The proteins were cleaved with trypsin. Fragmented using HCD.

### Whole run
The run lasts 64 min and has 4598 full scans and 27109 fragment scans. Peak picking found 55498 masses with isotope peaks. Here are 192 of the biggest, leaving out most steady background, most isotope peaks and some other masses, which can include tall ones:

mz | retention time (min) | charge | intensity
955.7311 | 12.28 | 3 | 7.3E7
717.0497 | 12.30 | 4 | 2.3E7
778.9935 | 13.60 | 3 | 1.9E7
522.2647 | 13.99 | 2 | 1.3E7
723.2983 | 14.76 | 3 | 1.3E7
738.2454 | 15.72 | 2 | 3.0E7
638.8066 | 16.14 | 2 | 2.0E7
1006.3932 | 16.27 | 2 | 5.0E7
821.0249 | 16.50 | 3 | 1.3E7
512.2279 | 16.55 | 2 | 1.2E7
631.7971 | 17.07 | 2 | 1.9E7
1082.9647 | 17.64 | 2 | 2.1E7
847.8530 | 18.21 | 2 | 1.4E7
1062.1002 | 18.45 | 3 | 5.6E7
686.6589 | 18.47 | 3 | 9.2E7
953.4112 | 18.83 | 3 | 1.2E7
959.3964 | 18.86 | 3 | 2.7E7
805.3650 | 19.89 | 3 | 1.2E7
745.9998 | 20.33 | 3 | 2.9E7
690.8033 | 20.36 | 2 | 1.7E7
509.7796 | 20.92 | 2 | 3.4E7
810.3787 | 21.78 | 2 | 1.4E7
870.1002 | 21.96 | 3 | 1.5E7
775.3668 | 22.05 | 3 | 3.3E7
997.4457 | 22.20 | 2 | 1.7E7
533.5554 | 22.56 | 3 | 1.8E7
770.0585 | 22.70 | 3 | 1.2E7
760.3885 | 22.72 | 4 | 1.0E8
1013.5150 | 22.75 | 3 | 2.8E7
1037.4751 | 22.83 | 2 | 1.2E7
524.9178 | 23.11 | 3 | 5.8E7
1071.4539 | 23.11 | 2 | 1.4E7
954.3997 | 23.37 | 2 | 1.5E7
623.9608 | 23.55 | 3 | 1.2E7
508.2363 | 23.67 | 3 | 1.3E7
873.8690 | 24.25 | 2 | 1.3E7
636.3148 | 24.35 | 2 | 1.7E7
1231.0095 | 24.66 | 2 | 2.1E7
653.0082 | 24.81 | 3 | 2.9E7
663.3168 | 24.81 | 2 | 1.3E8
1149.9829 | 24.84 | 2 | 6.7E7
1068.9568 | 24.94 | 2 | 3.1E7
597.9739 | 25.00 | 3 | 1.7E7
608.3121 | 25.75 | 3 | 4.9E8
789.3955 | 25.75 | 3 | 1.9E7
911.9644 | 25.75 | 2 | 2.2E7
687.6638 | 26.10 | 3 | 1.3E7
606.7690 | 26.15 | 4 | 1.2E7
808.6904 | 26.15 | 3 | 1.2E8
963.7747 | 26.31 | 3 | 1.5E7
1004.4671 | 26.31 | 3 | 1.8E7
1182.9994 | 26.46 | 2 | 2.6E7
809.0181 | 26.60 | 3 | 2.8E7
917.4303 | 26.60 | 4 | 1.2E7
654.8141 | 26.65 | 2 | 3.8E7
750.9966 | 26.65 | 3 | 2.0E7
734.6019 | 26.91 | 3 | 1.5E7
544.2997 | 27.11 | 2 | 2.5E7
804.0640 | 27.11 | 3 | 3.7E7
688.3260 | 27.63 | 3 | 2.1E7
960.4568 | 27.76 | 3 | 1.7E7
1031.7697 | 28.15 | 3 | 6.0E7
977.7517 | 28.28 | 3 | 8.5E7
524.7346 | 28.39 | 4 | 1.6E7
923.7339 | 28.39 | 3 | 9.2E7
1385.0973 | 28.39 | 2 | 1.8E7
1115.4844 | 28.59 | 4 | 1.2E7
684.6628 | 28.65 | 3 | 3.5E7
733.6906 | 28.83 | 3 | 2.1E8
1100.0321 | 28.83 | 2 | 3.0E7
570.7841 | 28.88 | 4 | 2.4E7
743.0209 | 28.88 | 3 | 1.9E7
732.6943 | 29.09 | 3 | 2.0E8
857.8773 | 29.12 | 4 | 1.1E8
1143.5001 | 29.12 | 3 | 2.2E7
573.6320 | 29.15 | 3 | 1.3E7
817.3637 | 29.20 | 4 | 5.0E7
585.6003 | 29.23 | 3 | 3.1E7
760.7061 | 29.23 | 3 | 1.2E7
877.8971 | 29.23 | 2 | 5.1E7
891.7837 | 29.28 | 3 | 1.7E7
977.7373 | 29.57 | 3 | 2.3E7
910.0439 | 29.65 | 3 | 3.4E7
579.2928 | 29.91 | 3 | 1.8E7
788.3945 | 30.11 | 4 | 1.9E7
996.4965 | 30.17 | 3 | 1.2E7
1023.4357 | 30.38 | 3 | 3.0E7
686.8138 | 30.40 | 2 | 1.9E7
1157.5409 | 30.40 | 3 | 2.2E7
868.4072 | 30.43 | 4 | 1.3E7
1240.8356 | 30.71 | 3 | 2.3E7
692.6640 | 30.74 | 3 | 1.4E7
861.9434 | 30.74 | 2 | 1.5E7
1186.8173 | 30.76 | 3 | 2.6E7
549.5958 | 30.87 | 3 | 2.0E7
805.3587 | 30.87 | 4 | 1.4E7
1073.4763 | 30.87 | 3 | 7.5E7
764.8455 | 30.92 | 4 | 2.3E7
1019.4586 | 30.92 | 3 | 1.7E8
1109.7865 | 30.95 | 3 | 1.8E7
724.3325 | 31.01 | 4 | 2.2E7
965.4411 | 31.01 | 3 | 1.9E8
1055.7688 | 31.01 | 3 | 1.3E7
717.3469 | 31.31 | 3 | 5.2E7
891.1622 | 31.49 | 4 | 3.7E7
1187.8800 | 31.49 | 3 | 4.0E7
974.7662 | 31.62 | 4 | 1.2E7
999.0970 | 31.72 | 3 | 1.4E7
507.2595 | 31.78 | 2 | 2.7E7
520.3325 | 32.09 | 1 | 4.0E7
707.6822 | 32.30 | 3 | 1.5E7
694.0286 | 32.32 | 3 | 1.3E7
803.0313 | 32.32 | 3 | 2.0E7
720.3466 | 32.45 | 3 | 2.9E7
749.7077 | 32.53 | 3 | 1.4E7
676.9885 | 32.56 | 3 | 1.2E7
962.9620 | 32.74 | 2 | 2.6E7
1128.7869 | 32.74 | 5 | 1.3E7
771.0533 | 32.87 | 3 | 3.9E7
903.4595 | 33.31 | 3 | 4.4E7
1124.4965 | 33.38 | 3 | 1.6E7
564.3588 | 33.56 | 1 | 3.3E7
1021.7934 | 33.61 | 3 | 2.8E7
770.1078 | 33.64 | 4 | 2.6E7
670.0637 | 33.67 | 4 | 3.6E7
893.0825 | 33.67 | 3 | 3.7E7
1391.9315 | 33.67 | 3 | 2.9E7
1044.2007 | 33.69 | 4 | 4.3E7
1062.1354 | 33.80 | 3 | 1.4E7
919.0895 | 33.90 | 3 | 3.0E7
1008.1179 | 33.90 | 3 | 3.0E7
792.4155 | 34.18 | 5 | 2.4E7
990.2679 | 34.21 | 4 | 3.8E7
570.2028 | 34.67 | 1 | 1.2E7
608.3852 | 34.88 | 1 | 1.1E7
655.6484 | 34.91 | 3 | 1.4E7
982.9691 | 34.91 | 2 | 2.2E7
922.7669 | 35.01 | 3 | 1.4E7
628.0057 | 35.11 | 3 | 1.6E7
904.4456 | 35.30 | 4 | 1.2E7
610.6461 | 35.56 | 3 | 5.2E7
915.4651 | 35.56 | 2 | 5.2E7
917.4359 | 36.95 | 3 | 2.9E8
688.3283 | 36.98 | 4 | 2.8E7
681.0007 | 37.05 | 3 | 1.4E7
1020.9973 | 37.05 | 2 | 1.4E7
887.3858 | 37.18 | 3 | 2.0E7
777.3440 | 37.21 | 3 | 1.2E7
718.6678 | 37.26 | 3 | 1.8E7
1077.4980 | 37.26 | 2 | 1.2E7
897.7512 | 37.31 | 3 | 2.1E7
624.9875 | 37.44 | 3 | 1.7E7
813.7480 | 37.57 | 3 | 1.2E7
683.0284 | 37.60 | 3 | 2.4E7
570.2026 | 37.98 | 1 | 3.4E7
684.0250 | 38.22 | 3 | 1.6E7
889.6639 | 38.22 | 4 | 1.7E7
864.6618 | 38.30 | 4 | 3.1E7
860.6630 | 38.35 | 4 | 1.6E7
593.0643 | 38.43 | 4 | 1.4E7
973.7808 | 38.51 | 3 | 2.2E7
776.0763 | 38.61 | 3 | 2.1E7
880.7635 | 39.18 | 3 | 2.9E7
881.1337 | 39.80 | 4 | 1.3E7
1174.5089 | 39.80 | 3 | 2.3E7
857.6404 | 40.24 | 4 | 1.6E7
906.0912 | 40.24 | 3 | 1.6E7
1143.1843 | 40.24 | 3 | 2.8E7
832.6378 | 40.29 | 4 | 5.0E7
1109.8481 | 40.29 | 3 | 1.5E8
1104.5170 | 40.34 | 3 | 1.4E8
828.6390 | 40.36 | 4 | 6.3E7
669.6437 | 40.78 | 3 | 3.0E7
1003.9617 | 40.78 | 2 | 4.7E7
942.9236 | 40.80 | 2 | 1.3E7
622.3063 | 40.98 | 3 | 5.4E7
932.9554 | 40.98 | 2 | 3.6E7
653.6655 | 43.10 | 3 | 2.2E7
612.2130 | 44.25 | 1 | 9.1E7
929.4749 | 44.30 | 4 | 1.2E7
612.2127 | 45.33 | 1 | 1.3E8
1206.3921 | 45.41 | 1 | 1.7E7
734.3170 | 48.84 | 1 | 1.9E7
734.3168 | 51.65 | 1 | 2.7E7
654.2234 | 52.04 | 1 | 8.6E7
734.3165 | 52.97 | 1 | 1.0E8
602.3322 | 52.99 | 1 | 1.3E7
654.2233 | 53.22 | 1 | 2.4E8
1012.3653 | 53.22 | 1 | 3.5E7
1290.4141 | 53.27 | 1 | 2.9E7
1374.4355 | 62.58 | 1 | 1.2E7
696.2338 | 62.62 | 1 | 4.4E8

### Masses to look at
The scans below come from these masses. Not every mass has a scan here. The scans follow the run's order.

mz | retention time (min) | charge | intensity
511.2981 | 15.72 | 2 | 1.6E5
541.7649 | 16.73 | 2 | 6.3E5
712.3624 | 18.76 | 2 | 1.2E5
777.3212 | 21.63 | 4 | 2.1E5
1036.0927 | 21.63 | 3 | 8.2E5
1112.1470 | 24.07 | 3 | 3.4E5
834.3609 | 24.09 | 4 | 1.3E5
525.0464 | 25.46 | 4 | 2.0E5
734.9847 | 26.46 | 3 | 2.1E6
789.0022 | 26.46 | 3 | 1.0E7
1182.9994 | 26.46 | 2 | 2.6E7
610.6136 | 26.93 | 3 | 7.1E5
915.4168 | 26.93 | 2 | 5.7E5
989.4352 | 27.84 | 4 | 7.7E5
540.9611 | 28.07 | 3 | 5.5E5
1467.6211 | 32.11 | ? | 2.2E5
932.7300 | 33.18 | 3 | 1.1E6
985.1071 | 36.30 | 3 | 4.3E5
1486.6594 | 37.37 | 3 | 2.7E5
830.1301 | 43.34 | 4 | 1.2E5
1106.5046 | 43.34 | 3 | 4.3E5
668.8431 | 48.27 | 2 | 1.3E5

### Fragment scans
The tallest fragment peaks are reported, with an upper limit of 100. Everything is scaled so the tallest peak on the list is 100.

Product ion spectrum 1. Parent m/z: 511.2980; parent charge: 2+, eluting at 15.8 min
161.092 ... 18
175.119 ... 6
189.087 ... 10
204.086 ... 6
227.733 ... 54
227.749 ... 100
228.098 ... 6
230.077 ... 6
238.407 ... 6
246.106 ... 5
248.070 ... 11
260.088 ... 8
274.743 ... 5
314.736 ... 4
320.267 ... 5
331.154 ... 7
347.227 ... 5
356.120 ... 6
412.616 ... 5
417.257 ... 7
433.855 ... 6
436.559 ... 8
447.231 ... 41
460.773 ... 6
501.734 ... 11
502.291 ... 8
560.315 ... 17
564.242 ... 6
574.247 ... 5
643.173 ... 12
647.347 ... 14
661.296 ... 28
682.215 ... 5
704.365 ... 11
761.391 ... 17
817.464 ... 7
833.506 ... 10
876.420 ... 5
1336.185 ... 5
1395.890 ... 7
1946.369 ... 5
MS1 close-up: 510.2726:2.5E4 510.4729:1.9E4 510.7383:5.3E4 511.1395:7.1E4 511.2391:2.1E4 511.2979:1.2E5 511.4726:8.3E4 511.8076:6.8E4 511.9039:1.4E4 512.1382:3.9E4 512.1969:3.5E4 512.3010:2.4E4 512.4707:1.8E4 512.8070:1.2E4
Peptide: TSGTSIKTVK (90%)
Peaks accounted for:
| m/z | ion |
|---|---|
| 347.227 | y(3)+ |
| 833.506 | y(8)+ |
| 417.257 | y(8)++ |
| 460.773 | y(9)++ |
| 189.087 | b(2)+ |
| 246.106 | b(3)+ |
| 228.098 | b(3)-H2O+ |
| 161.092 | a(2)+ |
| 502.291 | parent-H2O++ |
Likely interfering peptide: SGDGGSLGSGAR (2+, m/z 510.74): y(1)+ 175.119, b(3)+ 260.088, y(5)+ 447.231, y(6)+ 560.315, b(7)+ 574.247, y(7)+ 647.347, y(8)+ 704.365, y(9)+ 761.391, y(10)+ 876.420

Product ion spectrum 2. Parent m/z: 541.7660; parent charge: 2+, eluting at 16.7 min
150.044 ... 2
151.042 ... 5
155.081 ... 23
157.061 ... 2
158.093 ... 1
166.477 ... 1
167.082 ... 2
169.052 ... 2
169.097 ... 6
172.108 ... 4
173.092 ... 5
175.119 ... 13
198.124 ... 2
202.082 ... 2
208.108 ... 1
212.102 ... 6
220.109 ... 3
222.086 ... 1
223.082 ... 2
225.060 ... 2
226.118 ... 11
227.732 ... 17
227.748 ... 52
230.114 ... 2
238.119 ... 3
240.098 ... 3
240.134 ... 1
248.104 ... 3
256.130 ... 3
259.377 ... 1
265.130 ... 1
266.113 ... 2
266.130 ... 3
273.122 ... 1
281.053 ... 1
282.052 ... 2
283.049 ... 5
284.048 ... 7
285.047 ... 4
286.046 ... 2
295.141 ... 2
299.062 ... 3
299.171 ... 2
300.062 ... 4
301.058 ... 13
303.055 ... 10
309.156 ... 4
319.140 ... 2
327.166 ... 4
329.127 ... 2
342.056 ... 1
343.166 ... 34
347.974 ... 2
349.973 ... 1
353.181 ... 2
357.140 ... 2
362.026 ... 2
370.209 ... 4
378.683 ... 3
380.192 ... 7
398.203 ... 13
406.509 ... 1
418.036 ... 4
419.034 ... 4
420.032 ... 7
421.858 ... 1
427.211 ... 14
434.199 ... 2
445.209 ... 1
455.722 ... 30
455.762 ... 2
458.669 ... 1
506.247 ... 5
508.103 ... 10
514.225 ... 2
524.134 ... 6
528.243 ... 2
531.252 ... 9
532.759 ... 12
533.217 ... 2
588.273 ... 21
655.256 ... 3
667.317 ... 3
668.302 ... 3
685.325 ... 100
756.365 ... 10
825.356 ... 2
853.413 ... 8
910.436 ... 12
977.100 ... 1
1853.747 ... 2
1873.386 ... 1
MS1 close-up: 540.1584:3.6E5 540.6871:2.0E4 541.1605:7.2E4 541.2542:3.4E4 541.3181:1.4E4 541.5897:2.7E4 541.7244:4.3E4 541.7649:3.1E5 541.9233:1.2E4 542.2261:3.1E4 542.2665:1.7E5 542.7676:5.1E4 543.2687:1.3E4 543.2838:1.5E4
Peptide: ATGPAPGPSGDR (99%)
Peaks accounted for:
| m/z | ion |
|---|---|
| 175.119 | y(1)+ |
| 434.199 | y(4)+ |
| 531.252 | y(5)+ |
| 588.273 | y(6)+ |
| 685.325 | y(7)+ |
| 343.166 | y(7)++ |
| 756.365 | y(8)+ |
| 378.683 | y(8)++ |
| 853.413 | y(9)+ |
| 427.211 | y(9)++ |
| 910.436 | y(10)+ |
| 455.722 | y(10)++ |
| 506.247 | y(11)++ |
| 173.092 | b(2)+ |
| 230.114 | b(3)+ |
| 327.166 | b(4)+ |
| 398.203 | b(5)+ |
| 158.093 | y(1)-NH3+ |
| 273.122 | y(2)-NH3+ |
| 514.225 | y(5)-NH3+ |
| 667.317 | y(7)-H2O+ |
| 668.302 | y(7)-NH3+ |
| 155.081 | b(2)-H2O+ |
| 212.102 | b(3)-H2O+ |
| 309.156 | b(4)-H2O+ |
| 380.192 | b(5)-H2O+ |
| 299.171 | a(4)+ |
| 370.209 | a(5)+ |
| 532.759 | parent-H2O++ |
| 169.097 | internal PA |
| 226.118 | internal GPA |
| 238.119 | internal TGP-H2O |
| 256.130 | internal TGP |
| 357.140 | internal PSGD |

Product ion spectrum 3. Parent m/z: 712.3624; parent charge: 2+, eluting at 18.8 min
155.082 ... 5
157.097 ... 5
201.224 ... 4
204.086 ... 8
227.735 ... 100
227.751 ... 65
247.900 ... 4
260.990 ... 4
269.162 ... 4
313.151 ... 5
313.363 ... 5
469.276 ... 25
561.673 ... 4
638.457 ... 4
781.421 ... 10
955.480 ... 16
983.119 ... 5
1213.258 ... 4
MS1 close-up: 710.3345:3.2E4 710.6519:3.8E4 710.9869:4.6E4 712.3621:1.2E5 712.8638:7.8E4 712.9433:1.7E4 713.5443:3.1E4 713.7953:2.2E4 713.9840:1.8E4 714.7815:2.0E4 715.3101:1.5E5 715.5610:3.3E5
Peptide: GPSQVSSPSQPPQK (90%)
Peaks accounted for:
| m/z | ion |
|---|---|
| 469.276 | y(4)+ |
| 781.421 | y(7)+ |
| 955.480 | y(9)+ |
| 155.082 | b(2)+ |
| 313.151 | internal PSQ |

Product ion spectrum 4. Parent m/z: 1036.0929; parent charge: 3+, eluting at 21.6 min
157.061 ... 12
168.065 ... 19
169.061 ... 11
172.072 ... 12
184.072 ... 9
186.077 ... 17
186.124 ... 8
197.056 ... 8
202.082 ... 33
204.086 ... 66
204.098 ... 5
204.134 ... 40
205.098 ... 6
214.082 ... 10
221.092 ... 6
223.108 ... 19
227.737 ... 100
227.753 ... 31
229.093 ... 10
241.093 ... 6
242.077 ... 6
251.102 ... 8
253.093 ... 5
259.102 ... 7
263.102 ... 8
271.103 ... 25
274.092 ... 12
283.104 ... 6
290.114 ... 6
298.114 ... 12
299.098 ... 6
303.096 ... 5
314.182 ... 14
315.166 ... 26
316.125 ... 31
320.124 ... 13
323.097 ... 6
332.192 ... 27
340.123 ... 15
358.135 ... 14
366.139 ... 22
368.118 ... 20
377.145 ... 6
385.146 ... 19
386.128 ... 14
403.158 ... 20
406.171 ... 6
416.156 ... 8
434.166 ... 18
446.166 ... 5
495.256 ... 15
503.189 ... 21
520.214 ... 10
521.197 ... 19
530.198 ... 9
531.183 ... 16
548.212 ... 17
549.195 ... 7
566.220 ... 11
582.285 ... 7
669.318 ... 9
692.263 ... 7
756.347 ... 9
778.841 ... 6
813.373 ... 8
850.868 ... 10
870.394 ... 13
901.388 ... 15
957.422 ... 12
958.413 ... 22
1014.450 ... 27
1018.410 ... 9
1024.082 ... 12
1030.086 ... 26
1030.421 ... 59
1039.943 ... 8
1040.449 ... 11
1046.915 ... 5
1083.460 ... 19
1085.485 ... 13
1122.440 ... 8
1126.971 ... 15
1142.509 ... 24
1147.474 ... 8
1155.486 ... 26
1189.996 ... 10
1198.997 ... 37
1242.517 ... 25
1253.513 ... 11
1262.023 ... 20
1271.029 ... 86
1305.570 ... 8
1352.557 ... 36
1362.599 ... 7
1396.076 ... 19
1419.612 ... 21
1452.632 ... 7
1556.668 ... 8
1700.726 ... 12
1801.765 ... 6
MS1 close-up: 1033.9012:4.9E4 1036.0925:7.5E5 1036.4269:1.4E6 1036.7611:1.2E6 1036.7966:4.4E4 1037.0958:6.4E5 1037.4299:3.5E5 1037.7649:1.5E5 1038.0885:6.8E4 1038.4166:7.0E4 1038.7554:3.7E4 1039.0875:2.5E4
Peptide: SGGNSYGSSGSSYNTGSHGGYGAGSGGSSSYQGK (99%)
Peaks accounted for:
| m/z | ion |
|---|---|
| 204.134 | y(2)+ |
| 332.192 | y(3)+ |
| 495.256 | y(4)+ |
| 582.285 | y(5)+ |
| 669.318 | y(6)+ |
| 756.347 | y(7)+ |
| 813.373 | y(8)+ |
| 870.394 | y(9)+ |
| 957.422 | y(10)+ |
| 1014.450 | y(11)+ |
| 1085.485 | y(12)+ |
| 1142.509 | y(13)+ |
| 1305.570 | y(14)+ |
| 1362.599 | y(15)+ |
| 1419.612 | y(16)+ |
| 1556.668 | y(17)+ |
| 778.841 | y(17)++ |
| 1700.726 | y(19)+ |
| 850.868 | y(19)++ |
| 1801.765 | y(20)+ |
| 901.388 | y(20)++ |
| 958.413 | y(21)++ |
| 1039.943 | y(22)++ |
| 1083.460 | y(23)++ |
| 1126.971 | y(24)++ |
| 1155.486 | y(25)++ |
| 1198.997 | y(26)++ |
| 1242.517 | y(27)++ |
| 1271.029 | y(28)++ |
| 1352.557 | y(29)++ |
| 1396.076 | y(30)++ |
| 202.082 | b(3)+ |
| 316.125 | b(4)+ |
| 403.158 | b(5)+ |
| 566.220 | b(6)+ |
| 1046.915 | b(23)++ |
| 186.124 | y(2)-H2O+ |
| 314.182 | y(3)-H2O+ |
| 315.166 | y(3)-NH3+ |
| 1189.996 | y(26)-H2O++ |
| 1262.023 | y(28)-H2O++ |
| 184.072 | b(3)-H2O+ |
| 298.114 | b(4)-H2O+ |
| 299.098 | b(4)-NH3+ |
| 385.146 | b(5)-H2O+ |
| 386.128 | b(5)-NH3+ |
| 548.212 | b(6)-H2O+ |
| 549.195 | b(6)-NH3+ |
| 692.263 | b(8)-H2O+ |
| 1030.086 | parent-H2O+++ |
| 1030.421 | parent-NH3+++ |
| 172.072 | internal GN |
| 221.092 | internal YG |
| 223.108 | internal SY-CO |
| 229.093 | internal GGN |
| 241.093 | internal GNS-H2O |
| 251.102 | internal SY |
| 259.102 | internal GNS |
| 1040.449 | y(22)++ 13C |

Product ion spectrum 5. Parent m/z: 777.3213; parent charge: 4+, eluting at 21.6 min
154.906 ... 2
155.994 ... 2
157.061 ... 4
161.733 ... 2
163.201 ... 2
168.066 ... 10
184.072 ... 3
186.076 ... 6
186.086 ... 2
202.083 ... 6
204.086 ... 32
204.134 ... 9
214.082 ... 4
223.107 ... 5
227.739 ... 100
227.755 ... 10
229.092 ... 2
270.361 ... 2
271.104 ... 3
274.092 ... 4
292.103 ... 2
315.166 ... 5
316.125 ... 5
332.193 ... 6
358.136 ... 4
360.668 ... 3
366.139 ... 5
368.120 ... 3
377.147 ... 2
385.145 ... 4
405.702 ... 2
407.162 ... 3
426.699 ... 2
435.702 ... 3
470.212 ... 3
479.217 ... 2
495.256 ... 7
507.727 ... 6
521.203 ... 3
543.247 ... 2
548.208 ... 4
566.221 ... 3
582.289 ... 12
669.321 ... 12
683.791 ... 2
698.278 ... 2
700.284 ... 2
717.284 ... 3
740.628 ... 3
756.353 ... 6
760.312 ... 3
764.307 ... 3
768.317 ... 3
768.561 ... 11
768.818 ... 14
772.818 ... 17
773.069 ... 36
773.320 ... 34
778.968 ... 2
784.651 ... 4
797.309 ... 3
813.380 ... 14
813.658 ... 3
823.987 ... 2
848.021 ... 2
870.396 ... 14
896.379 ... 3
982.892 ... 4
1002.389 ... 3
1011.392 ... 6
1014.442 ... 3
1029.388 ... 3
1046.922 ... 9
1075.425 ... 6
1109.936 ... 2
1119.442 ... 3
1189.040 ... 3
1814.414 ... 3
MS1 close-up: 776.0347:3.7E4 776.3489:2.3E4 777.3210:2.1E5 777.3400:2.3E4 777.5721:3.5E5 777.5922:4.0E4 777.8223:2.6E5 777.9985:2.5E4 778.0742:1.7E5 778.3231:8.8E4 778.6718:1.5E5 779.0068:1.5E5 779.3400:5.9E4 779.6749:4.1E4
The same neutral mass as scan 4, in a different charge state and at about the same time. Recurring here: that scan's y(3)+, y(4)+, y(5)+, y(6)+, y(7)+, y(8)+, y(9)+ and y(11)+.
Peptide: SGGNSYGSSGSSYNTGSHGGYGAGSGGSSSYQGK (90%)
Peaks accounted for:
| m/z | ion |
|---|---|
| 204.134 | y(2)+ |
| 332.193 | y(3)+ |
| 495.256 | y(4)+ |
| 582.289 | y(5)+ |
| 669.321 | y(6)+ |
| 756.353 | y(7)+ |
| 813.380 | y(8)+ |
| 870.396 | y(9)+ |
| 435.702 | y(9)++ |
| 479.217 | y(10)++ |
| 1014.442 | y(11)+ |
| 507.727 | y(11)++ |
| 543.247 | y(12)++ |
| 202.083 | b(3)+ |
| 316.125 | b(4)+ |
| 566.221 | b(6)+ |
| 797.309 | b(9)+ |
| 982.892 | b(21)++ |
| 1011.392 | b(22)++ |
| 1046.922 | b(23)++ |
| 1075.425 | b(24)++ |
| 315.166 | y(3)-NH3+ |
| 426.699 | y(9)-H2O++ |
| 470.212 | y(10)-H2O++ |
| 184.072 | b(3)-H2O+ |
| 385.145 | b(5)-H2O+ |
| 548.208 | b(6)-H2O+ |
| 1002.389 | b(22)-H2O++ |
| 1109.936 | b(25)-H2O++ |
| 772.818 | parent-H2O++++ |
| 773.069 | parent-NH3++++ |
| 186.086 | internal GAG |
| 229.092 | internal GGN |
| 773.320 | parent-NH3++++ 13C |

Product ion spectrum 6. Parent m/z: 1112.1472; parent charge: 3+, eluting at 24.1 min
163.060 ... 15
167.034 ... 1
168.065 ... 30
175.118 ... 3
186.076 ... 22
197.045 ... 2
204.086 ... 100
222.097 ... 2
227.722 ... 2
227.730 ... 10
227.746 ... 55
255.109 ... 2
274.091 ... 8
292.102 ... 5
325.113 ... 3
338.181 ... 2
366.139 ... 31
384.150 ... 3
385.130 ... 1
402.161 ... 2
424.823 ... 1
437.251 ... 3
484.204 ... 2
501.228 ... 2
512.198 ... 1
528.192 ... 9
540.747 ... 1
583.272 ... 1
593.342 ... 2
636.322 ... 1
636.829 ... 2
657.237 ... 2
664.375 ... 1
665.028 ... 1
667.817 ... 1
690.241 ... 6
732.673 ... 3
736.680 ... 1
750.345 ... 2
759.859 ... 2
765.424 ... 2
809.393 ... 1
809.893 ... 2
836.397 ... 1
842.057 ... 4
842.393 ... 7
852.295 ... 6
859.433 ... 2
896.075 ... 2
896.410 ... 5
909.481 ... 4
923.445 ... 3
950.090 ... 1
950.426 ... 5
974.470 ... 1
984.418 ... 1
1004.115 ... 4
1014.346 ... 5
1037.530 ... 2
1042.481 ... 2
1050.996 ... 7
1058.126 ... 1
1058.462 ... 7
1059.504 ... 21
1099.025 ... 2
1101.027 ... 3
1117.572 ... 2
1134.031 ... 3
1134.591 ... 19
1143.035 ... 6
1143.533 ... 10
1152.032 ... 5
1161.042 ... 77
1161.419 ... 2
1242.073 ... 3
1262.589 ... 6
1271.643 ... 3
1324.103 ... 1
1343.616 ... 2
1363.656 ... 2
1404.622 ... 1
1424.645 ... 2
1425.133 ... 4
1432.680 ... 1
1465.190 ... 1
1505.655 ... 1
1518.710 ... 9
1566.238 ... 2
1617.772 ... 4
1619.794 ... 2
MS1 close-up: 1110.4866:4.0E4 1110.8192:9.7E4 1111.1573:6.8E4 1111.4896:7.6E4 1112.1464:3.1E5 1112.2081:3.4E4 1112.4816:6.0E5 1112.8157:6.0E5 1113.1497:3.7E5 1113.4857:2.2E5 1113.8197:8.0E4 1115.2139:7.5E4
Peptide: NGTEVVSC[+57.0215]HPQGSTAGVVYR plus an N-glycan near 1216 Da; its composition is open (90%)
Peaks accounted for:
| m/z | ion |
|---|---|
| 175.118 | y(1)+ |
| 338.181 | y(2)+ |
| 437.251 | y(3)+ |
| 593.342 | y(5)+ |
| 664.375 | y(6)+ |
| 765.424 | y(7)+ |
| 909.481 | y(9)+ |
| 1037.530 | y(10)+ |
| 1134.591 | y(11)+ |
| 1271.643 | y(12)+ |
| 636.322 | y(12)++ |
| 1518.710 | y(14)+ |
| 759.859 | y(14)++ |
| 1617.772 | y(15)+ |
| 809.393 | y(15)++ |
| 923.445 | y(17)++ |
| 402.161 | b(4)+ |
| 501.228 | b(5)+ |
| 984.418 | b(9)+ |
| 1117.572 | y(11)-NH3+ |
| 255.109 | b(3)-H2O+ |
| 384.150 | b(4)-H2O+ |
| 385.130 | b(4)-NH3+ |
| 484.204 | b(5)-NH3+ |
| 583.272 | b(6)-NH3+ |
| 168.065 | oxonium HexNAc-2H2O |
| 186.076 | oxonium HexNAc-H2O |
| 204.086 | oxonium HexNAc |
| 366.139 | oxonium HexHexNAc |
| 528.192 | oxonium Hex2HexNAc |
| 842.057 | Y2+++ |
| 896.075 | Y3+++ |
| 950.090 | Y4+++ |
| 1004.115 | Y5+++ |
| 1059.504 | Y0++ |
| 1161.042 | Y1++ |
| 1262.589 | Y2++ |
| 1343.616 | Y3++ |
| 1424.645 | Y4++ |
| 1505.655 | Y5++ |
| 842.393 | Y2+++ 13C |
| 896.410 | Y3+++ 13C |

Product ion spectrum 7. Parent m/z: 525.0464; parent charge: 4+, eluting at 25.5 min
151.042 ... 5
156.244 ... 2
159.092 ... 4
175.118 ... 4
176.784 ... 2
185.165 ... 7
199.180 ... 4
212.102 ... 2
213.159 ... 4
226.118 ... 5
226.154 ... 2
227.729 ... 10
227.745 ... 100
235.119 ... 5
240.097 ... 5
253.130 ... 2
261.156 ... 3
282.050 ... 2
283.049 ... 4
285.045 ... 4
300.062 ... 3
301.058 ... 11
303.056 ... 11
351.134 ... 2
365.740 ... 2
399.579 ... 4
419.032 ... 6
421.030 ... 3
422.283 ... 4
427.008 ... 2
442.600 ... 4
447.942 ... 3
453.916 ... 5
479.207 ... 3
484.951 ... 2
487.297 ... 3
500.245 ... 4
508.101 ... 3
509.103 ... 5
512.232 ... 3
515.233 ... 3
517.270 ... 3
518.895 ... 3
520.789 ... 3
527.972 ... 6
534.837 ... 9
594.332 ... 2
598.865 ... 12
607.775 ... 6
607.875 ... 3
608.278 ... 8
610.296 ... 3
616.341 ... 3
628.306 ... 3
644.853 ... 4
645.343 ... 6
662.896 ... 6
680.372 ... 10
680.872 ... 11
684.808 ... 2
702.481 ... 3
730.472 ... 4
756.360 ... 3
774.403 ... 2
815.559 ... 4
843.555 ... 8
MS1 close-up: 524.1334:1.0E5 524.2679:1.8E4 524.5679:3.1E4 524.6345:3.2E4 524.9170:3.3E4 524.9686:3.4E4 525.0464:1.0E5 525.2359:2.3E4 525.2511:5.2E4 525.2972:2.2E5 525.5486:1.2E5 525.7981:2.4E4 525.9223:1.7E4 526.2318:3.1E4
Peptide: LILRPHLPQQQQQQQNK (99%)
Peaks accounted for:
| m/z | ion |
|---|---|
| 261.156 | y(2)+ |
| 517.270 | y(4)+ |
| 730.472 | b(6)+ |
| 365.740 | b(6)++ |
| 843.555 | b(7)+ |
| 422.283 | b(7)++ |
| 534.837 | b(9)++ |
| 598.865 | b(10)++ |
| 399.579 | b(10)+++ |
| 662.896 | b(11)++ |
| 484.951 | b(12)+++ |
| 500.245 | y(4)-NH3+ |
| 628.306 | y(5)-NH3+ |
| 756.360 | y(6)-NH3+ |
| 199.180 | a(2)+ |
| 702.481 | a(6)+ |
| 815.559 | a(7)+ |
| 520.789 | parent-NH3++++ |
| 610.296 | internal PQQQQ |

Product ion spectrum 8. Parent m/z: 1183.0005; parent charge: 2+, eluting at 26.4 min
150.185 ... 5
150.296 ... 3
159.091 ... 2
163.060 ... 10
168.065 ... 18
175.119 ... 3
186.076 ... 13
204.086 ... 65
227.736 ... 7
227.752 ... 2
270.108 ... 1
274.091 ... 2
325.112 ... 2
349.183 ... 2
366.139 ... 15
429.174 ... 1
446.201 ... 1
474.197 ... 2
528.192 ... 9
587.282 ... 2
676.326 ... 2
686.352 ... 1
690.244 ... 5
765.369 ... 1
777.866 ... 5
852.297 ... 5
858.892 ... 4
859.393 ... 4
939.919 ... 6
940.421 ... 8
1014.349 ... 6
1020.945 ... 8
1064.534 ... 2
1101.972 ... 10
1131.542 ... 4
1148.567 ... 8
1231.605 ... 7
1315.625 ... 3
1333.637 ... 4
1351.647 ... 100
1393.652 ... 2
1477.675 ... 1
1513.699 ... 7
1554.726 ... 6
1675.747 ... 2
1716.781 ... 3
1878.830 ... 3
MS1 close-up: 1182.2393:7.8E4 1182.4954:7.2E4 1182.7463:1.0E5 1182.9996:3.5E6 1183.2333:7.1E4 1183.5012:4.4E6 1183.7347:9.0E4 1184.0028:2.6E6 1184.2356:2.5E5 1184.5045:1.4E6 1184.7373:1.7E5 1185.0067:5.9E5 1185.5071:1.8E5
Peptide: GTEWLVN[+1216.4229]SSR (90%)
Peaks accounted for:
| m/z | ion |
|---|---|
| 175.119 | y(1)+ |
| 349.183 | y(3)+ |
| 474.197 | b(4)+ |
| 587.282 | b(5)+ |
| 686.352 | b(6)+ |
| 446.201 | y(4)-NH3+ |
| 270.108 | b(3)-H2O+ |
| 168.065 | oxonium HexNAc-2H2O |
| 186.076 | oxonium HexNAc-H2O |
| 204.086 | oxonium HexNAc |
| 366.139 | oxonium HexHexNAc |
| 528.192 | oxonium Hex2HexNAc |
| 676.326 | Y1++ |
| 777.866 | Y2++ |
| 858.892 | Y3++ |
| 939.919 | Y4++ |
| 1020.945 | Y5++ |
| 1148.567 | Y0+ |
| 1351.647 | Y1+ |
| 1554.726 | Y2+ |
| 1716.781 | Y3+ |
| 1878.830 | Y4+ |
| 159.091 | imm. W |
| 859.393 | Y3++ 13C |
| 940.421 | Y4++ 13C |

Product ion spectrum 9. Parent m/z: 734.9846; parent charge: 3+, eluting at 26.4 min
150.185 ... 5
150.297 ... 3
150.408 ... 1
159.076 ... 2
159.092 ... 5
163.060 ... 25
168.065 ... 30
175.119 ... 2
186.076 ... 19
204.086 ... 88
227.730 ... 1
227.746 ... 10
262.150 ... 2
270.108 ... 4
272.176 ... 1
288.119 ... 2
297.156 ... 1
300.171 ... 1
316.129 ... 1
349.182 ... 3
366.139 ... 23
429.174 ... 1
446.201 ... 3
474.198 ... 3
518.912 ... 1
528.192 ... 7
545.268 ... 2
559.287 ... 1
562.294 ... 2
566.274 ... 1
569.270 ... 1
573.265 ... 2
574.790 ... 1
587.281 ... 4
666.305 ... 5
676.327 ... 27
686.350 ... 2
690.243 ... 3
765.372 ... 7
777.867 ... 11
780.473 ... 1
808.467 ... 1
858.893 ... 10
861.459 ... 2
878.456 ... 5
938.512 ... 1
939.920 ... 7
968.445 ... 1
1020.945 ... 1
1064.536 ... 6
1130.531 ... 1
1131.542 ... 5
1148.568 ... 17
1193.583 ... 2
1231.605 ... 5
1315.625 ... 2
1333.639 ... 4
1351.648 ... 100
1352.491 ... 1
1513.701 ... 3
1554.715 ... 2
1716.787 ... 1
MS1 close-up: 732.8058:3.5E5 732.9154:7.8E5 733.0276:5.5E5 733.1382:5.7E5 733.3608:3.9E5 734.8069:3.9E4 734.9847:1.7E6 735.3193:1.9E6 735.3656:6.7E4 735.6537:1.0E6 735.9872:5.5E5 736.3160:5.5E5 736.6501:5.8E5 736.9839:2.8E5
Peptide: GTEWLVN[+1054.3700]SSR (90%)
Peaks accounted for:
| m/z | ion |
|---|---|
| 175.119 | y(1)+ |
| 262.150 | y(2)+ |
| 349.182 | y(3)+ |
| 562.294 | y(5)+ |
| 861.459 | y(7)+ |
| 159.076 | b(2)+ |
| 288.119 | b(3)+ |
| 474.198 | b(4)+ |
| 587.281 | b(5)+ |
| 686.350 | b(6)+ |
| 446.201 | y(4)-NH3+ |
| 545.268 | y(5)-NH3+ |
| 270.108 | b(3)-H2O+ |
| 569.270 | b(5)-H2O+ |
| 559.287 | a(5)+ |
| 168.065 | oxonium HexNAc-2H2O |
| 186.076 | oxonium HexNAc-H2O |
| 204.086 | oxonium HexNAc |
| 366.139 | oxonium HexHexNAc |
| 518.912 | Y2+++ |
| 528.192 | oxonium Hex2HexNAc |
| 574.790 | Y0++ |
| 676.327 | Y1++ |
| 777.867 | Y2++ |
| 858.893 | Y3++ |
| 939.920 | Y4++ |
| 1020.945 | Y5++ |
| 1148.568 | Y0+ |
| 1351.648 | Y1+ |
| 1554.715 | Y2+ |
| 1716.787 | Y3+ |
| 272.176 | internal WL-CO |
| 300.171 | internal WL |
| 316.129 | internal EW |
| 159.092 | imm. W |

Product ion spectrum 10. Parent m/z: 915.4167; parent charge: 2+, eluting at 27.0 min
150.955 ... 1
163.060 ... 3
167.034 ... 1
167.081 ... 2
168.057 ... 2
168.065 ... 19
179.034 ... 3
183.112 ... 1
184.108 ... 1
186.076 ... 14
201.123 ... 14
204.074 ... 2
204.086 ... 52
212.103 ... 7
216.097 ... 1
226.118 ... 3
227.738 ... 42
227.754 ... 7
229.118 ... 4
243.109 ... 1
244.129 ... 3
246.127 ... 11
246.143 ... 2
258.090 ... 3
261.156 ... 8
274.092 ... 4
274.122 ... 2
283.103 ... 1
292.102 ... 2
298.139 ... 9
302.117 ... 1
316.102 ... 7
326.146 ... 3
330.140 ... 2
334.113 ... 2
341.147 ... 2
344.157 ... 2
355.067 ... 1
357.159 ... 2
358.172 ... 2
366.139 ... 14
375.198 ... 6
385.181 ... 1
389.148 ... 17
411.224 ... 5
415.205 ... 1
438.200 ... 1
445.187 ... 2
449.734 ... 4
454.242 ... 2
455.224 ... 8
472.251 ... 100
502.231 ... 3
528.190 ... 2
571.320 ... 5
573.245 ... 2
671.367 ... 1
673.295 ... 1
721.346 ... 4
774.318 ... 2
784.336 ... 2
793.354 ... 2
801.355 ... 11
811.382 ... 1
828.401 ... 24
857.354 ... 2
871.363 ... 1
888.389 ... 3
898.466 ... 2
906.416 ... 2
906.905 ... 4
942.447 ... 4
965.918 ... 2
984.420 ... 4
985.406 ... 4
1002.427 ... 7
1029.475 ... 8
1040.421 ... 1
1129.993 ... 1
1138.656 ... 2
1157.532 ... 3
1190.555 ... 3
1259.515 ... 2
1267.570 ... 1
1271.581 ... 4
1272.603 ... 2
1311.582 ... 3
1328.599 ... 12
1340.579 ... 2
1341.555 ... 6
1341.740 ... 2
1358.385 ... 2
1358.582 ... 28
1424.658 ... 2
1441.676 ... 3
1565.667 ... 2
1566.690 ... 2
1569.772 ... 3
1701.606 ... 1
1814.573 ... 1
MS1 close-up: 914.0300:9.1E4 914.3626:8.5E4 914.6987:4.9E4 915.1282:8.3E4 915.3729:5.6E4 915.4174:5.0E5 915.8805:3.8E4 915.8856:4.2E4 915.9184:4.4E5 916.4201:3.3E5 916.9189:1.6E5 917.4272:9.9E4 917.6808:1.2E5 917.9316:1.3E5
Peptide: DIC[+57.0215]IGNQSNPC[+57.0215]VPNNK (99%)
Peaks accounted for:
| m/z | ion |
|---|---|
| 261.156 | y(2)+ |
| 375.198 | y(3)+ |
| 472.251 | y(4)+ |
| 571.320 | y(5)+ |
| 828.401 | y(7)+ |
| 942.447 | y(8)+ |
| 1029.475 | y(9)+ |
| 1157.532 | y(10)+ |
| 1271.581 | y(11)+ |
| 1328.599 | y(12)+ |
| 1441.676 | y(13)+ |
| 721.346 | y(13)++ |
| 229.118 | b(2)+ |
| 389.148 | b(3)+ |
| 502.231 | b(4)+ |
| 673.295 | b(6)+ |
| 801.355 | b(7)+ |
| 888.389 | b(8)+ |
| 1002.427 | b(9)+ |
| 1259.515 | b(11)+ |
| 1358.582 | b(12)+ |
| 244.129 | y(2)-NH3+ |
| 358.172 | y(3)-NH3+ |
| 454.242 | y(4)-H2O+ |
| 455.224 | y(4)-NH3+ |
| 811.382 | y(7)-NH3+ |
| 1311.582 | y(12)-NH3+ |
| 1424.658 | y(13)-NH3+ |
| 784.336 | b(7)-NH3+ |
| 871.363 | b(8)-NH3+ |
| 984.420 | b(9)-H2O+ |
| 985.406 | b(9)-NH3+ |
| 1340.579 | b(12)-H2O+ |
| 1341.555 | b(12)-NH3+ |
| 201.123 | a(2)+ |
| 906.416 | parent-H2O++ |
| 906.905 | parent-NH3++ |
| 184.108 | internal NP-CO |
| 212.103 | internal NP |
| 216.097 | internal QS |
| 243.109 | internal NQ |
| 246.127 | internal IC[+57.0215]-CO |
| 258.090 | internal PC[+57.0215] |
| 274.122 | internal IC[+57.0215] |
| 326.146 | internal PNN |
| 330.140 | internal NQS |
| 357.159 | internal PC[+57.0215]V |
| 445.187 | internal C[+57.0215]IGN |

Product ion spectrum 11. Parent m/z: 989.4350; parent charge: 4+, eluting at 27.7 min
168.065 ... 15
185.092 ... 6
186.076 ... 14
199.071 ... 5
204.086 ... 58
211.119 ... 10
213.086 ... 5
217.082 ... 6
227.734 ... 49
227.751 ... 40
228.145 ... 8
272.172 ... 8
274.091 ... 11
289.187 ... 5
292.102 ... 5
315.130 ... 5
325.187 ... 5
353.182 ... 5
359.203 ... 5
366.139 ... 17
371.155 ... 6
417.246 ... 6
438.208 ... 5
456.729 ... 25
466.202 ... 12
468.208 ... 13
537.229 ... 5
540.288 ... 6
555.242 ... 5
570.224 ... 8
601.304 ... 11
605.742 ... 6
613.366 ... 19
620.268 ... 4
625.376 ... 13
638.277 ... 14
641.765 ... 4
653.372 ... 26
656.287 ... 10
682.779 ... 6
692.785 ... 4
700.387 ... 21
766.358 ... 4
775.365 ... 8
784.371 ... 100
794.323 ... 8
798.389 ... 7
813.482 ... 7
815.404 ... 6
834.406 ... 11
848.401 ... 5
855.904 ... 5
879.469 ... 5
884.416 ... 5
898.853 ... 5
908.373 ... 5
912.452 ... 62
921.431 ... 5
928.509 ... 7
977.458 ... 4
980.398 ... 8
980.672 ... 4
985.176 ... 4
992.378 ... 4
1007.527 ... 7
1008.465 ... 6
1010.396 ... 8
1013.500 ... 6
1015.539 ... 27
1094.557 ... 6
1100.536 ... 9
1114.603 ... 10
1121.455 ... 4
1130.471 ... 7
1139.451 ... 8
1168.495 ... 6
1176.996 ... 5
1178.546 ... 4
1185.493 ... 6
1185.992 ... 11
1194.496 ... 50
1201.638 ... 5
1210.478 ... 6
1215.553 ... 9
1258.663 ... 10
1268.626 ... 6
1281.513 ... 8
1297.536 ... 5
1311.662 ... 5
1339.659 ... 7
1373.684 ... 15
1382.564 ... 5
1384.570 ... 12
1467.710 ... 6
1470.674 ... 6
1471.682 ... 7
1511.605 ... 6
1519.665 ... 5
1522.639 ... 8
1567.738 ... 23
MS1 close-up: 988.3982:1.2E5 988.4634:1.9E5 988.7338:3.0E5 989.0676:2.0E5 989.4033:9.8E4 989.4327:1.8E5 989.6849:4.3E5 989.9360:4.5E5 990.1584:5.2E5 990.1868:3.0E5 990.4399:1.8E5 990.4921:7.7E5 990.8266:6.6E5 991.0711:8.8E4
Peptide: EGAHAPC[+57.0215]ASEEAATESSESGSTLQPPSADSTPDVNQSPR (99%)
Peaks accounted for:
| m/z | ion |
|---|---|
| 272.172 | y(2)+ |
| 359.203 | y(3)+ |
| 601.304 | y(5)+ |
| 815.404 | y(7)+ |
| 912.452 | y(8)+ |
| 456.729 | y(8)++ |
| 1013.500 | y(9)+ |
| 1100.536 | y(10)+ |
| 1215.553 | y(11)+ |
| 1470.674 | y(14)+ |
| 1567.738 | y(15)+ |
| 784.371 | y(15)++ |
| 848.401 | y(16)++ |
| 466.202 | b(5)+ |
| 794.323 | b(8)+ |
| 1010.396 | b(10)+ |
| 1139.451 | b(11)+ |
| 570.224 | b(11)++ |
| 1210.478 | b(12)+ |
| 605.742 | b(12)++ |
| 1281.513 | b(13)+ |
| 1382.564 | b(14)+ |
| 1511.605 | b(15)+ |
| 1130.471 | b(23)++ |
| 1194.496 | b(24)++ |
| 775.365 | y(15)-H2O++ |
| 992.378 | b(10)-H2O+ |
| 682.779 | b(14)-H2O++ |
| 898.853 | b(18)-H2O++ |
| 1121.455 | b(23)-H2O++ |
| 1185.493 | b(24)-H2O++ |
| 1185.992 | b(24)-NH3++ |
| 438.208 | a(5)+ |
| 985.176 | parent-NH3++++ |
| 185.092 | internal PS |
| 199.071 | internal SE-H2O |
| 213.086 | internal PD |
| 217.082 | internal SE |
| 353.182 | internal PPSA |
| 371.155 | internal PSAD |
| 468.208 | internal PPSAD |
| 555.242 | internal PPSADS |
| 1471.682 | y(14)+ 13C |
Likely interfering peptide: ARPSQLPEQSSSAQQNGSVSDISPVQAAK (3+, m/z 989.83): b(2)+ 228.145, y(3)+ 289.187, y(4)+ 417.246, b(5)+ 540.288, y(6)+ 613.366, b(6)+ 653.372, y(8)+ 813.482, b(8)+ 879.469, y(9)+ 928.509, b(9)+ 1007.527, y(10)+ 1015.539, b(10)+ 1094.557, y(11)+ 1114.603, y(12)+ 1201.638, y(13)+ 1258.663, b(12)+ 1268.626, b(13)+ 1339.659, b(14)+ 1467.710

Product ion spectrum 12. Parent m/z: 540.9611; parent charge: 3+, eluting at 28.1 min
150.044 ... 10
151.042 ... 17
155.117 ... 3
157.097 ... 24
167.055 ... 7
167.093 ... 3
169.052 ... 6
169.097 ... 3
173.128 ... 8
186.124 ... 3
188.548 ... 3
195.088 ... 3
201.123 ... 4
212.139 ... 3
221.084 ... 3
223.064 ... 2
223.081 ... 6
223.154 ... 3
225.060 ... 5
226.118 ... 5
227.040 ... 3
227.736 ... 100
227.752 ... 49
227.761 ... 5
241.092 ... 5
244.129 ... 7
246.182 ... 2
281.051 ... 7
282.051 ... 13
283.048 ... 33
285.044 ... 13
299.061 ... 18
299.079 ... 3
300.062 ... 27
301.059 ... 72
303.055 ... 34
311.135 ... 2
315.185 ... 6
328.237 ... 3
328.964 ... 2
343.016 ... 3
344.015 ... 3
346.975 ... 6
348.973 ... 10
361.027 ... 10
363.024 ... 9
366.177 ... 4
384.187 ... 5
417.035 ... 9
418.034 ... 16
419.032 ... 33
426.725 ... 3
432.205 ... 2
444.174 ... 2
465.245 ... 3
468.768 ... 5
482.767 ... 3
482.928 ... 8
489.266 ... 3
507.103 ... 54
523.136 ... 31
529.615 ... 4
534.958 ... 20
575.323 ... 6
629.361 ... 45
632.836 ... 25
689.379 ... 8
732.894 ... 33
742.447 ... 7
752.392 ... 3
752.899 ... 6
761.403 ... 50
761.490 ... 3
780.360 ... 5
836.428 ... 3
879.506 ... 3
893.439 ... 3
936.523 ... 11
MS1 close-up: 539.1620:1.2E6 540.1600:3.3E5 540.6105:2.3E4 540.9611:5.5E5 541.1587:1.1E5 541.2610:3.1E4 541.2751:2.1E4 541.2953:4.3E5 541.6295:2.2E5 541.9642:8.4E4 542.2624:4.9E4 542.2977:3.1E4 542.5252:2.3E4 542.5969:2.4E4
Peptide: VGSLDNVGHLPAGGTVK (99%)
Peaks accounted for:
| m/z | ion |
|---|---|
| 246.182 | y(2)+ |
| 629.361 | y(7)+ |
| 315.185 | y(7)++ |
| 742.447 | y(8)+ |
| 879.506 | y(9)+ |
| 936.523 | y(10)+ |
| 468.768 | y(10)++ |
| 575.323 | y(12)++ |
| 632.836 | y(13)++ |
| 689.379 | y(14)++ |
| 732.894 | y(15)++ |
| 761.403 | y(16)++ |
| 157.097 | b(2)+ |
| 244.129 | b(3)+ |
| 752.392 | y(16)-H2O++ |
| 226.118 | b(3)-H2O+ |
| 534.958 | parent-H2O+++ |
| 384.187 | internal PAGGT |

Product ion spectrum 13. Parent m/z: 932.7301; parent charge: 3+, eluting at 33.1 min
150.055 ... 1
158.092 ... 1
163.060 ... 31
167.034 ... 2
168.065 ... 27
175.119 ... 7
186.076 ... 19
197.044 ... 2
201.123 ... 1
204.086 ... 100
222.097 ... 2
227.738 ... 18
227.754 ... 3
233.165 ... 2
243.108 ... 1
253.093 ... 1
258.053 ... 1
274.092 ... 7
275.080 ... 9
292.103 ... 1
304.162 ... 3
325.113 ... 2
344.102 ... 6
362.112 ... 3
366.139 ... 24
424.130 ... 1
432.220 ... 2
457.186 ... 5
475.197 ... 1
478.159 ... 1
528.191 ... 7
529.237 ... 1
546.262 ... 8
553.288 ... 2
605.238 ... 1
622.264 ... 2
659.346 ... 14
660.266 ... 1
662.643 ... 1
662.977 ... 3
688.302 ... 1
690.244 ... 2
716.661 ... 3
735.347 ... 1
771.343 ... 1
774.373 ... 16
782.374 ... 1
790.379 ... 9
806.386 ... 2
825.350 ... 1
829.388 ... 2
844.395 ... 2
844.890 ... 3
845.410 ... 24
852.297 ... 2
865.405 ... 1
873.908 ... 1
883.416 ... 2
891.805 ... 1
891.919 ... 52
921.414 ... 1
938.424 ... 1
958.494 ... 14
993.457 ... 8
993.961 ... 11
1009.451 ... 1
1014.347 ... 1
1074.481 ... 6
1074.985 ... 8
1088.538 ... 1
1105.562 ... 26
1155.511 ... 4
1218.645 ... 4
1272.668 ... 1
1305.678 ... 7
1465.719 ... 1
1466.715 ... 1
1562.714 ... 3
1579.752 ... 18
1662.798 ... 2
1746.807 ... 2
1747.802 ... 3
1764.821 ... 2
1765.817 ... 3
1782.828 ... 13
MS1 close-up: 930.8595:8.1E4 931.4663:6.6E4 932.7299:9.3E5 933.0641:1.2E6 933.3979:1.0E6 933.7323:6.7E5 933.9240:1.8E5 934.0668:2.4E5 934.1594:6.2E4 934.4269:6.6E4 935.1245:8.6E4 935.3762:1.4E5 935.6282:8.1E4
Peptide: NC[+57.0215]SIFLADINQER with an N-glycan of about 1216 Da, composition not settled (90%)
Peaks accounted for:
| m/z | ion |
|---|---|
| 175.119 | y(1)+ |
| 304.162 | y(2)+ |
| 432.220 | y(3)+ |
| 546.262 | y(4)+ |
| 659.346 | y(5)+ |
| 774.373 | y(6)+ |
| 845.410 | y(7)+ |
| 958.494 | y(8)+ |
| 1105.562 | y(9)+ |
| 553.288 | y(9)++ |
| 1218.645 | y(10)+ |
| 1305.678 | y(11)+ |
| 1465.719 | y(12)+ |
| 275.080 | b(2)+ |
| 362.112 | b(3)+ |
| 475.197 | b(4)+ |
| 622.264 | b(5)+ |
| 735.347 | b(6)+ |
| 806.386 | b(7)+ |
| 921.414 | b(8)+ |
| 158.092 | y(1)-NH3+ |
| 529.237 | y(4)-NH3+ |
| 1088.538 | y(9)-NH3+ |
| 258.053 | b(2)-NH3+ |
| 344.102 | b(3)-H2O+ |
| 457.186 | b(4)-H2O+ |
| 605.238 | b(5)-NH3+ |
| 168.065 | oxonium HexNAc-2H2O |
| 186.076 | oxonium HexNAc-H2O |
| 204.086 | oxonium HexNAc |
| 366.139 | oxonium HexHexNAc |
| 528.191 | oxonium Hex2HexNAc |
| 662.643 | Y2+++ |
| 716.661 | Y3+++ |
| 790.379 | Y0++ |
| 891.919 | Y1++ |
| 993.457 | Y2++ |
| 1074.481 | Y3++ |
| 1155.511 | Y4++ |
| 1579.752 | Y0+ |
| 1782.828 | Y1+ |
| 201.123 | internal SI |
| 243.108 | internal NQ |
| 993.961 | Y2++ 13C |
| 1074.985 | Y3++ 13C |
| 1466.715 | y(12)+ 13C |

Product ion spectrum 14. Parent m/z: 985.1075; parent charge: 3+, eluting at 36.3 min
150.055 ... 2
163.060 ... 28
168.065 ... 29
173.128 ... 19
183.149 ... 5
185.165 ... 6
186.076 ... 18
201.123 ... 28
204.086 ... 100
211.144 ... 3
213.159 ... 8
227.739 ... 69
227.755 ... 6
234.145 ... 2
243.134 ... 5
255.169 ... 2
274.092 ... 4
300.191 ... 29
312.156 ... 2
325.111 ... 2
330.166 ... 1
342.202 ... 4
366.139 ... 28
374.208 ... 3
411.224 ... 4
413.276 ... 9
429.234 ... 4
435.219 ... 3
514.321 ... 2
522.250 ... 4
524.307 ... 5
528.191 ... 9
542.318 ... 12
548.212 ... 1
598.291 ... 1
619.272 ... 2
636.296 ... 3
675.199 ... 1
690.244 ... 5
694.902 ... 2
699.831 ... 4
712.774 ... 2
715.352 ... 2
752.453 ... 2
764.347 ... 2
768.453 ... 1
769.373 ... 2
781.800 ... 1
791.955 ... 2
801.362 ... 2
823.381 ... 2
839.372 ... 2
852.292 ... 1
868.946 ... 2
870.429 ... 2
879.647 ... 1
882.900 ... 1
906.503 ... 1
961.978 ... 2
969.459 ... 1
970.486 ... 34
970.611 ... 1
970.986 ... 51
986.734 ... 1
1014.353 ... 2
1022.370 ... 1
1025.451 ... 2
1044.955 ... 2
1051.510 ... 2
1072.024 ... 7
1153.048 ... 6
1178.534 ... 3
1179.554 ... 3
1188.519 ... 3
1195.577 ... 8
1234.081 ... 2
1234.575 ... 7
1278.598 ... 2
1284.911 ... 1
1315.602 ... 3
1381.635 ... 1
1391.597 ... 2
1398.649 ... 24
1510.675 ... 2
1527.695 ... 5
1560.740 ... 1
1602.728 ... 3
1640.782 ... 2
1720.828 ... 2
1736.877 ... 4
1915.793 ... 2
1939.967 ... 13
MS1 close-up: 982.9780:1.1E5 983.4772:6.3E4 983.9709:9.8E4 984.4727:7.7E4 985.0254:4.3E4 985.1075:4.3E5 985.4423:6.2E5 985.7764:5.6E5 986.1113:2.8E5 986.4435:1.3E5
Peptide: SIVLEPIYWN[+1216.4229]SSNSK (90%)
Peaks accounted for:
| m/z | ion |
|---|---|
| 234.145 | y(2)+ |
| 435.219 | y(4)+ |
| 522.250 | y(5)+ |
| 636.296 | y(6)+ |
| 1195.577 | y(10)+ |
| 598.291 | y(10)++ |
| 201.123 | b(2)+ |
| 300.191 | b(3)+ |
| 413.276 | b(4)+ |
| 542.318 | b(5)+ |
| 752.453 | b(7)+ |
| 619.272 | y(6)-NH3+ |
| 524.307 | b(5)-H2O+ |
| 173.128 | a(2)+ |
| 514.321 | a(5)+ |
| 168.065 | oxonium HexNAc-2H2O |
| 186.076 | oxonium HexNAc-H2O |
| 204.086 | oxonium HexNAc |
| 366.139 | oxonium HexHexNAc |
| 528.191 | oxonium Hex2HexNAc |
| 868.946 | Y0++ |
| 970.486 | Y1++ |
| 1072.024 | Y2++ |
| 1153.048 | Y3++ |
| 1234.081 | Y4++ |
| 1736.877 | Y0+ |
| 1939.967 | Y1+ |
| 183.149 | internal PI-CO |
| 185.165 | internal IV-CO |
| 211.144 | internal PI |
| 213.159 | internal IV |
| 243.134 | internal LE |
| 342.202 | internal VLE |
| 374.208 | internal PIY |
| 970.986 | Y1++ 13C |

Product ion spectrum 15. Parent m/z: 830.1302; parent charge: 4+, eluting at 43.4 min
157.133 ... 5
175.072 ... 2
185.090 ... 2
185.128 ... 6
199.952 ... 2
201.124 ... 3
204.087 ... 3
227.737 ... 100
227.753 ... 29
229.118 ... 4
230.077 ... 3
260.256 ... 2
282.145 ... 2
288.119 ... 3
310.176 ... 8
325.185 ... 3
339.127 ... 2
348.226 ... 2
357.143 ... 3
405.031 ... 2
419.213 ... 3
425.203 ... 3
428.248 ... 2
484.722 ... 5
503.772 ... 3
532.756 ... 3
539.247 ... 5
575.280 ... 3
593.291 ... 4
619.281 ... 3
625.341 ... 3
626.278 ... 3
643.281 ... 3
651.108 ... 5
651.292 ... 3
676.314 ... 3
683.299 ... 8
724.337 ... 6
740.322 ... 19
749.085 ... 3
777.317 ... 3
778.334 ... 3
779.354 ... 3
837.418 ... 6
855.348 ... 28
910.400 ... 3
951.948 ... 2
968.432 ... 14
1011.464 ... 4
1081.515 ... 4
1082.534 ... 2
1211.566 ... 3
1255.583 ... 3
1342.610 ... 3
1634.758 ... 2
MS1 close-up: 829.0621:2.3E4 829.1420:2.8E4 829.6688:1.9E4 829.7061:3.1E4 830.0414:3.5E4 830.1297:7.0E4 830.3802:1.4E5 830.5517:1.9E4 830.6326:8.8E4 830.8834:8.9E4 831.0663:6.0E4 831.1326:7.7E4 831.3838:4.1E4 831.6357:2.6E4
Peptide: LAYSSAMLSSAESSLDFSQSSSLLN[+0.9840]GGSGGDYK (99%)
Peaks accounted for:
| m/z | ion |
|---|---|
| 310.176 | y(2)+ |
| 425.203 | y(3)+ |
| 539.247 | y(5)+ |
| 626.278 | y(6)+ |
| 683.299 | y(7)+ |
| 740.322 | y(8)+ |
| 855.348 | y(9)+ |
| 968.432 | y(10)+ |
| 484.722 | y(10)++ |
| 1081.515 | y(11)+ |
| 1255.583 | y(13)+ |
| 1342.610 | y(14)+ |
| 779.354 | y(16)++ |
| 910.400 | y(18)++ |
| 185.128 | b(2)+ |
| 593.291 | b(6)+ |
| 724.337 | b(7)+ |
| 837.418 | b(8)+ |
| 1211.566 | b(12)+ |
| 619.281 | y(13)-H2O++ |
| 575.280 | b(6)-H2O+ |
| 157.133 | a(2)+ |
| 175.072 | internal SS |
| 201.124 | internal LS |
| 229.118 | internal LD |
| 230.077 | internal N[+0.9840]GG |
| 288.119 | internal SAE |

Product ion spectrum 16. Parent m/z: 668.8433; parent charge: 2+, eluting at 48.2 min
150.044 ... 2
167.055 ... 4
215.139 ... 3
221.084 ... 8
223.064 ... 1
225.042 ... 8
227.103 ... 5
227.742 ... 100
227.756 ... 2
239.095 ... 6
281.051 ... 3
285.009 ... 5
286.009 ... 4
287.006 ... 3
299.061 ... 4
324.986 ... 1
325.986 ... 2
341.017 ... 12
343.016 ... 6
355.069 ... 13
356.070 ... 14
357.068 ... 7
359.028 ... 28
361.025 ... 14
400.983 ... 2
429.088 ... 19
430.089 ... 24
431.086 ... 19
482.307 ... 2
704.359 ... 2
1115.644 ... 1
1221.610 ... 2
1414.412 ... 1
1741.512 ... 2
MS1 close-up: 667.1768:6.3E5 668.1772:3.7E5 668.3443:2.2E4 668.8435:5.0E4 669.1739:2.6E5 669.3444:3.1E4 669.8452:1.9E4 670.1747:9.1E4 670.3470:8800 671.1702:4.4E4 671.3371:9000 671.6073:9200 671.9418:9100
Peptide: EIVTNFLAGFEP (60%); alternatively something unlisted (40%)
Peaks accounted for:
| m/z | ion |
|---|---|
| 704.359 | b(6)+ |
| 1221.610 | b(11)+ |
| 227.103 | y(2)-H2O+ |
| 215.139 | a(2)+ |

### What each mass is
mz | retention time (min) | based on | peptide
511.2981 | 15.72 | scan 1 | TSGTSIKTVK
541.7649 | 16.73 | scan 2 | ATGPAPGPSGDR
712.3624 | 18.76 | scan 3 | GPSQVSSPSQPPQK
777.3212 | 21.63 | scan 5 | SGGNSYGSSGSSYNTGSHGGYGAGSGGSSSYQGK
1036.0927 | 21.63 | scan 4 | SGGNSYGSSGSSYNTGSHGGYGAGSGGSSSYQGK
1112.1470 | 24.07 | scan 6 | NGTEVVSC[+57.0215]HPQGSTAGVVYR plus an N-glycan near 1216 Da; its composition is open
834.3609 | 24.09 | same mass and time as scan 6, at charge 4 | NGTEVVSC[+57.0215]HPQGSTAGVVYR, glycosylated (about 1216 Da of glycan, composition uncertain)
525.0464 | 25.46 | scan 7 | LILRPHLPQQQQQQQNK
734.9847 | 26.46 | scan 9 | GTEWLVN[+1054.3700]SSR
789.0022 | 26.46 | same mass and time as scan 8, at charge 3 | GTEWLVN[+1216.4229]SSR
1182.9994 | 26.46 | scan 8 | GTEWLVN[+1216.4229]SSR
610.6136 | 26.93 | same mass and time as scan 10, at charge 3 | DIC[+57.0215]IGNQSNPC[+57.0215]VPNNK
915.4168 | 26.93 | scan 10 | DIC[+57.0215]IGNQSNPC[+57.0215]VPNNK
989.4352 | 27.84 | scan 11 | EGAHAPC[+57.0215]ASEEAATESSESGSTLQPPSADSTPDVNQSPR
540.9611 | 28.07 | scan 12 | VGSLDNVGHLPAGGTVK
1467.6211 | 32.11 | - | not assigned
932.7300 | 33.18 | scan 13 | NC[+57.0215]SIFLADINQER carrying about 1216 Da of N-glycan of unsettled composition
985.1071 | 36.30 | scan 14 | SIVLEPIYWN[+1216.4229]SSNSK
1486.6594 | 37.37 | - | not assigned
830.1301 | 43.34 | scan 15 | LAYSSAMLSSAESSLDFSQSSSLLN[+0.9840]GGSGGDYK
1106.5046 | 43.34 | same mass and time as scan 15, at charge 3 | LAYSSAMLSSAESSLDFSQSSSLLN[+0.9840]GGSGGDYK
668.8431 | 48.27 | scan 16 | EIVTNFLAGFEP (uncertain)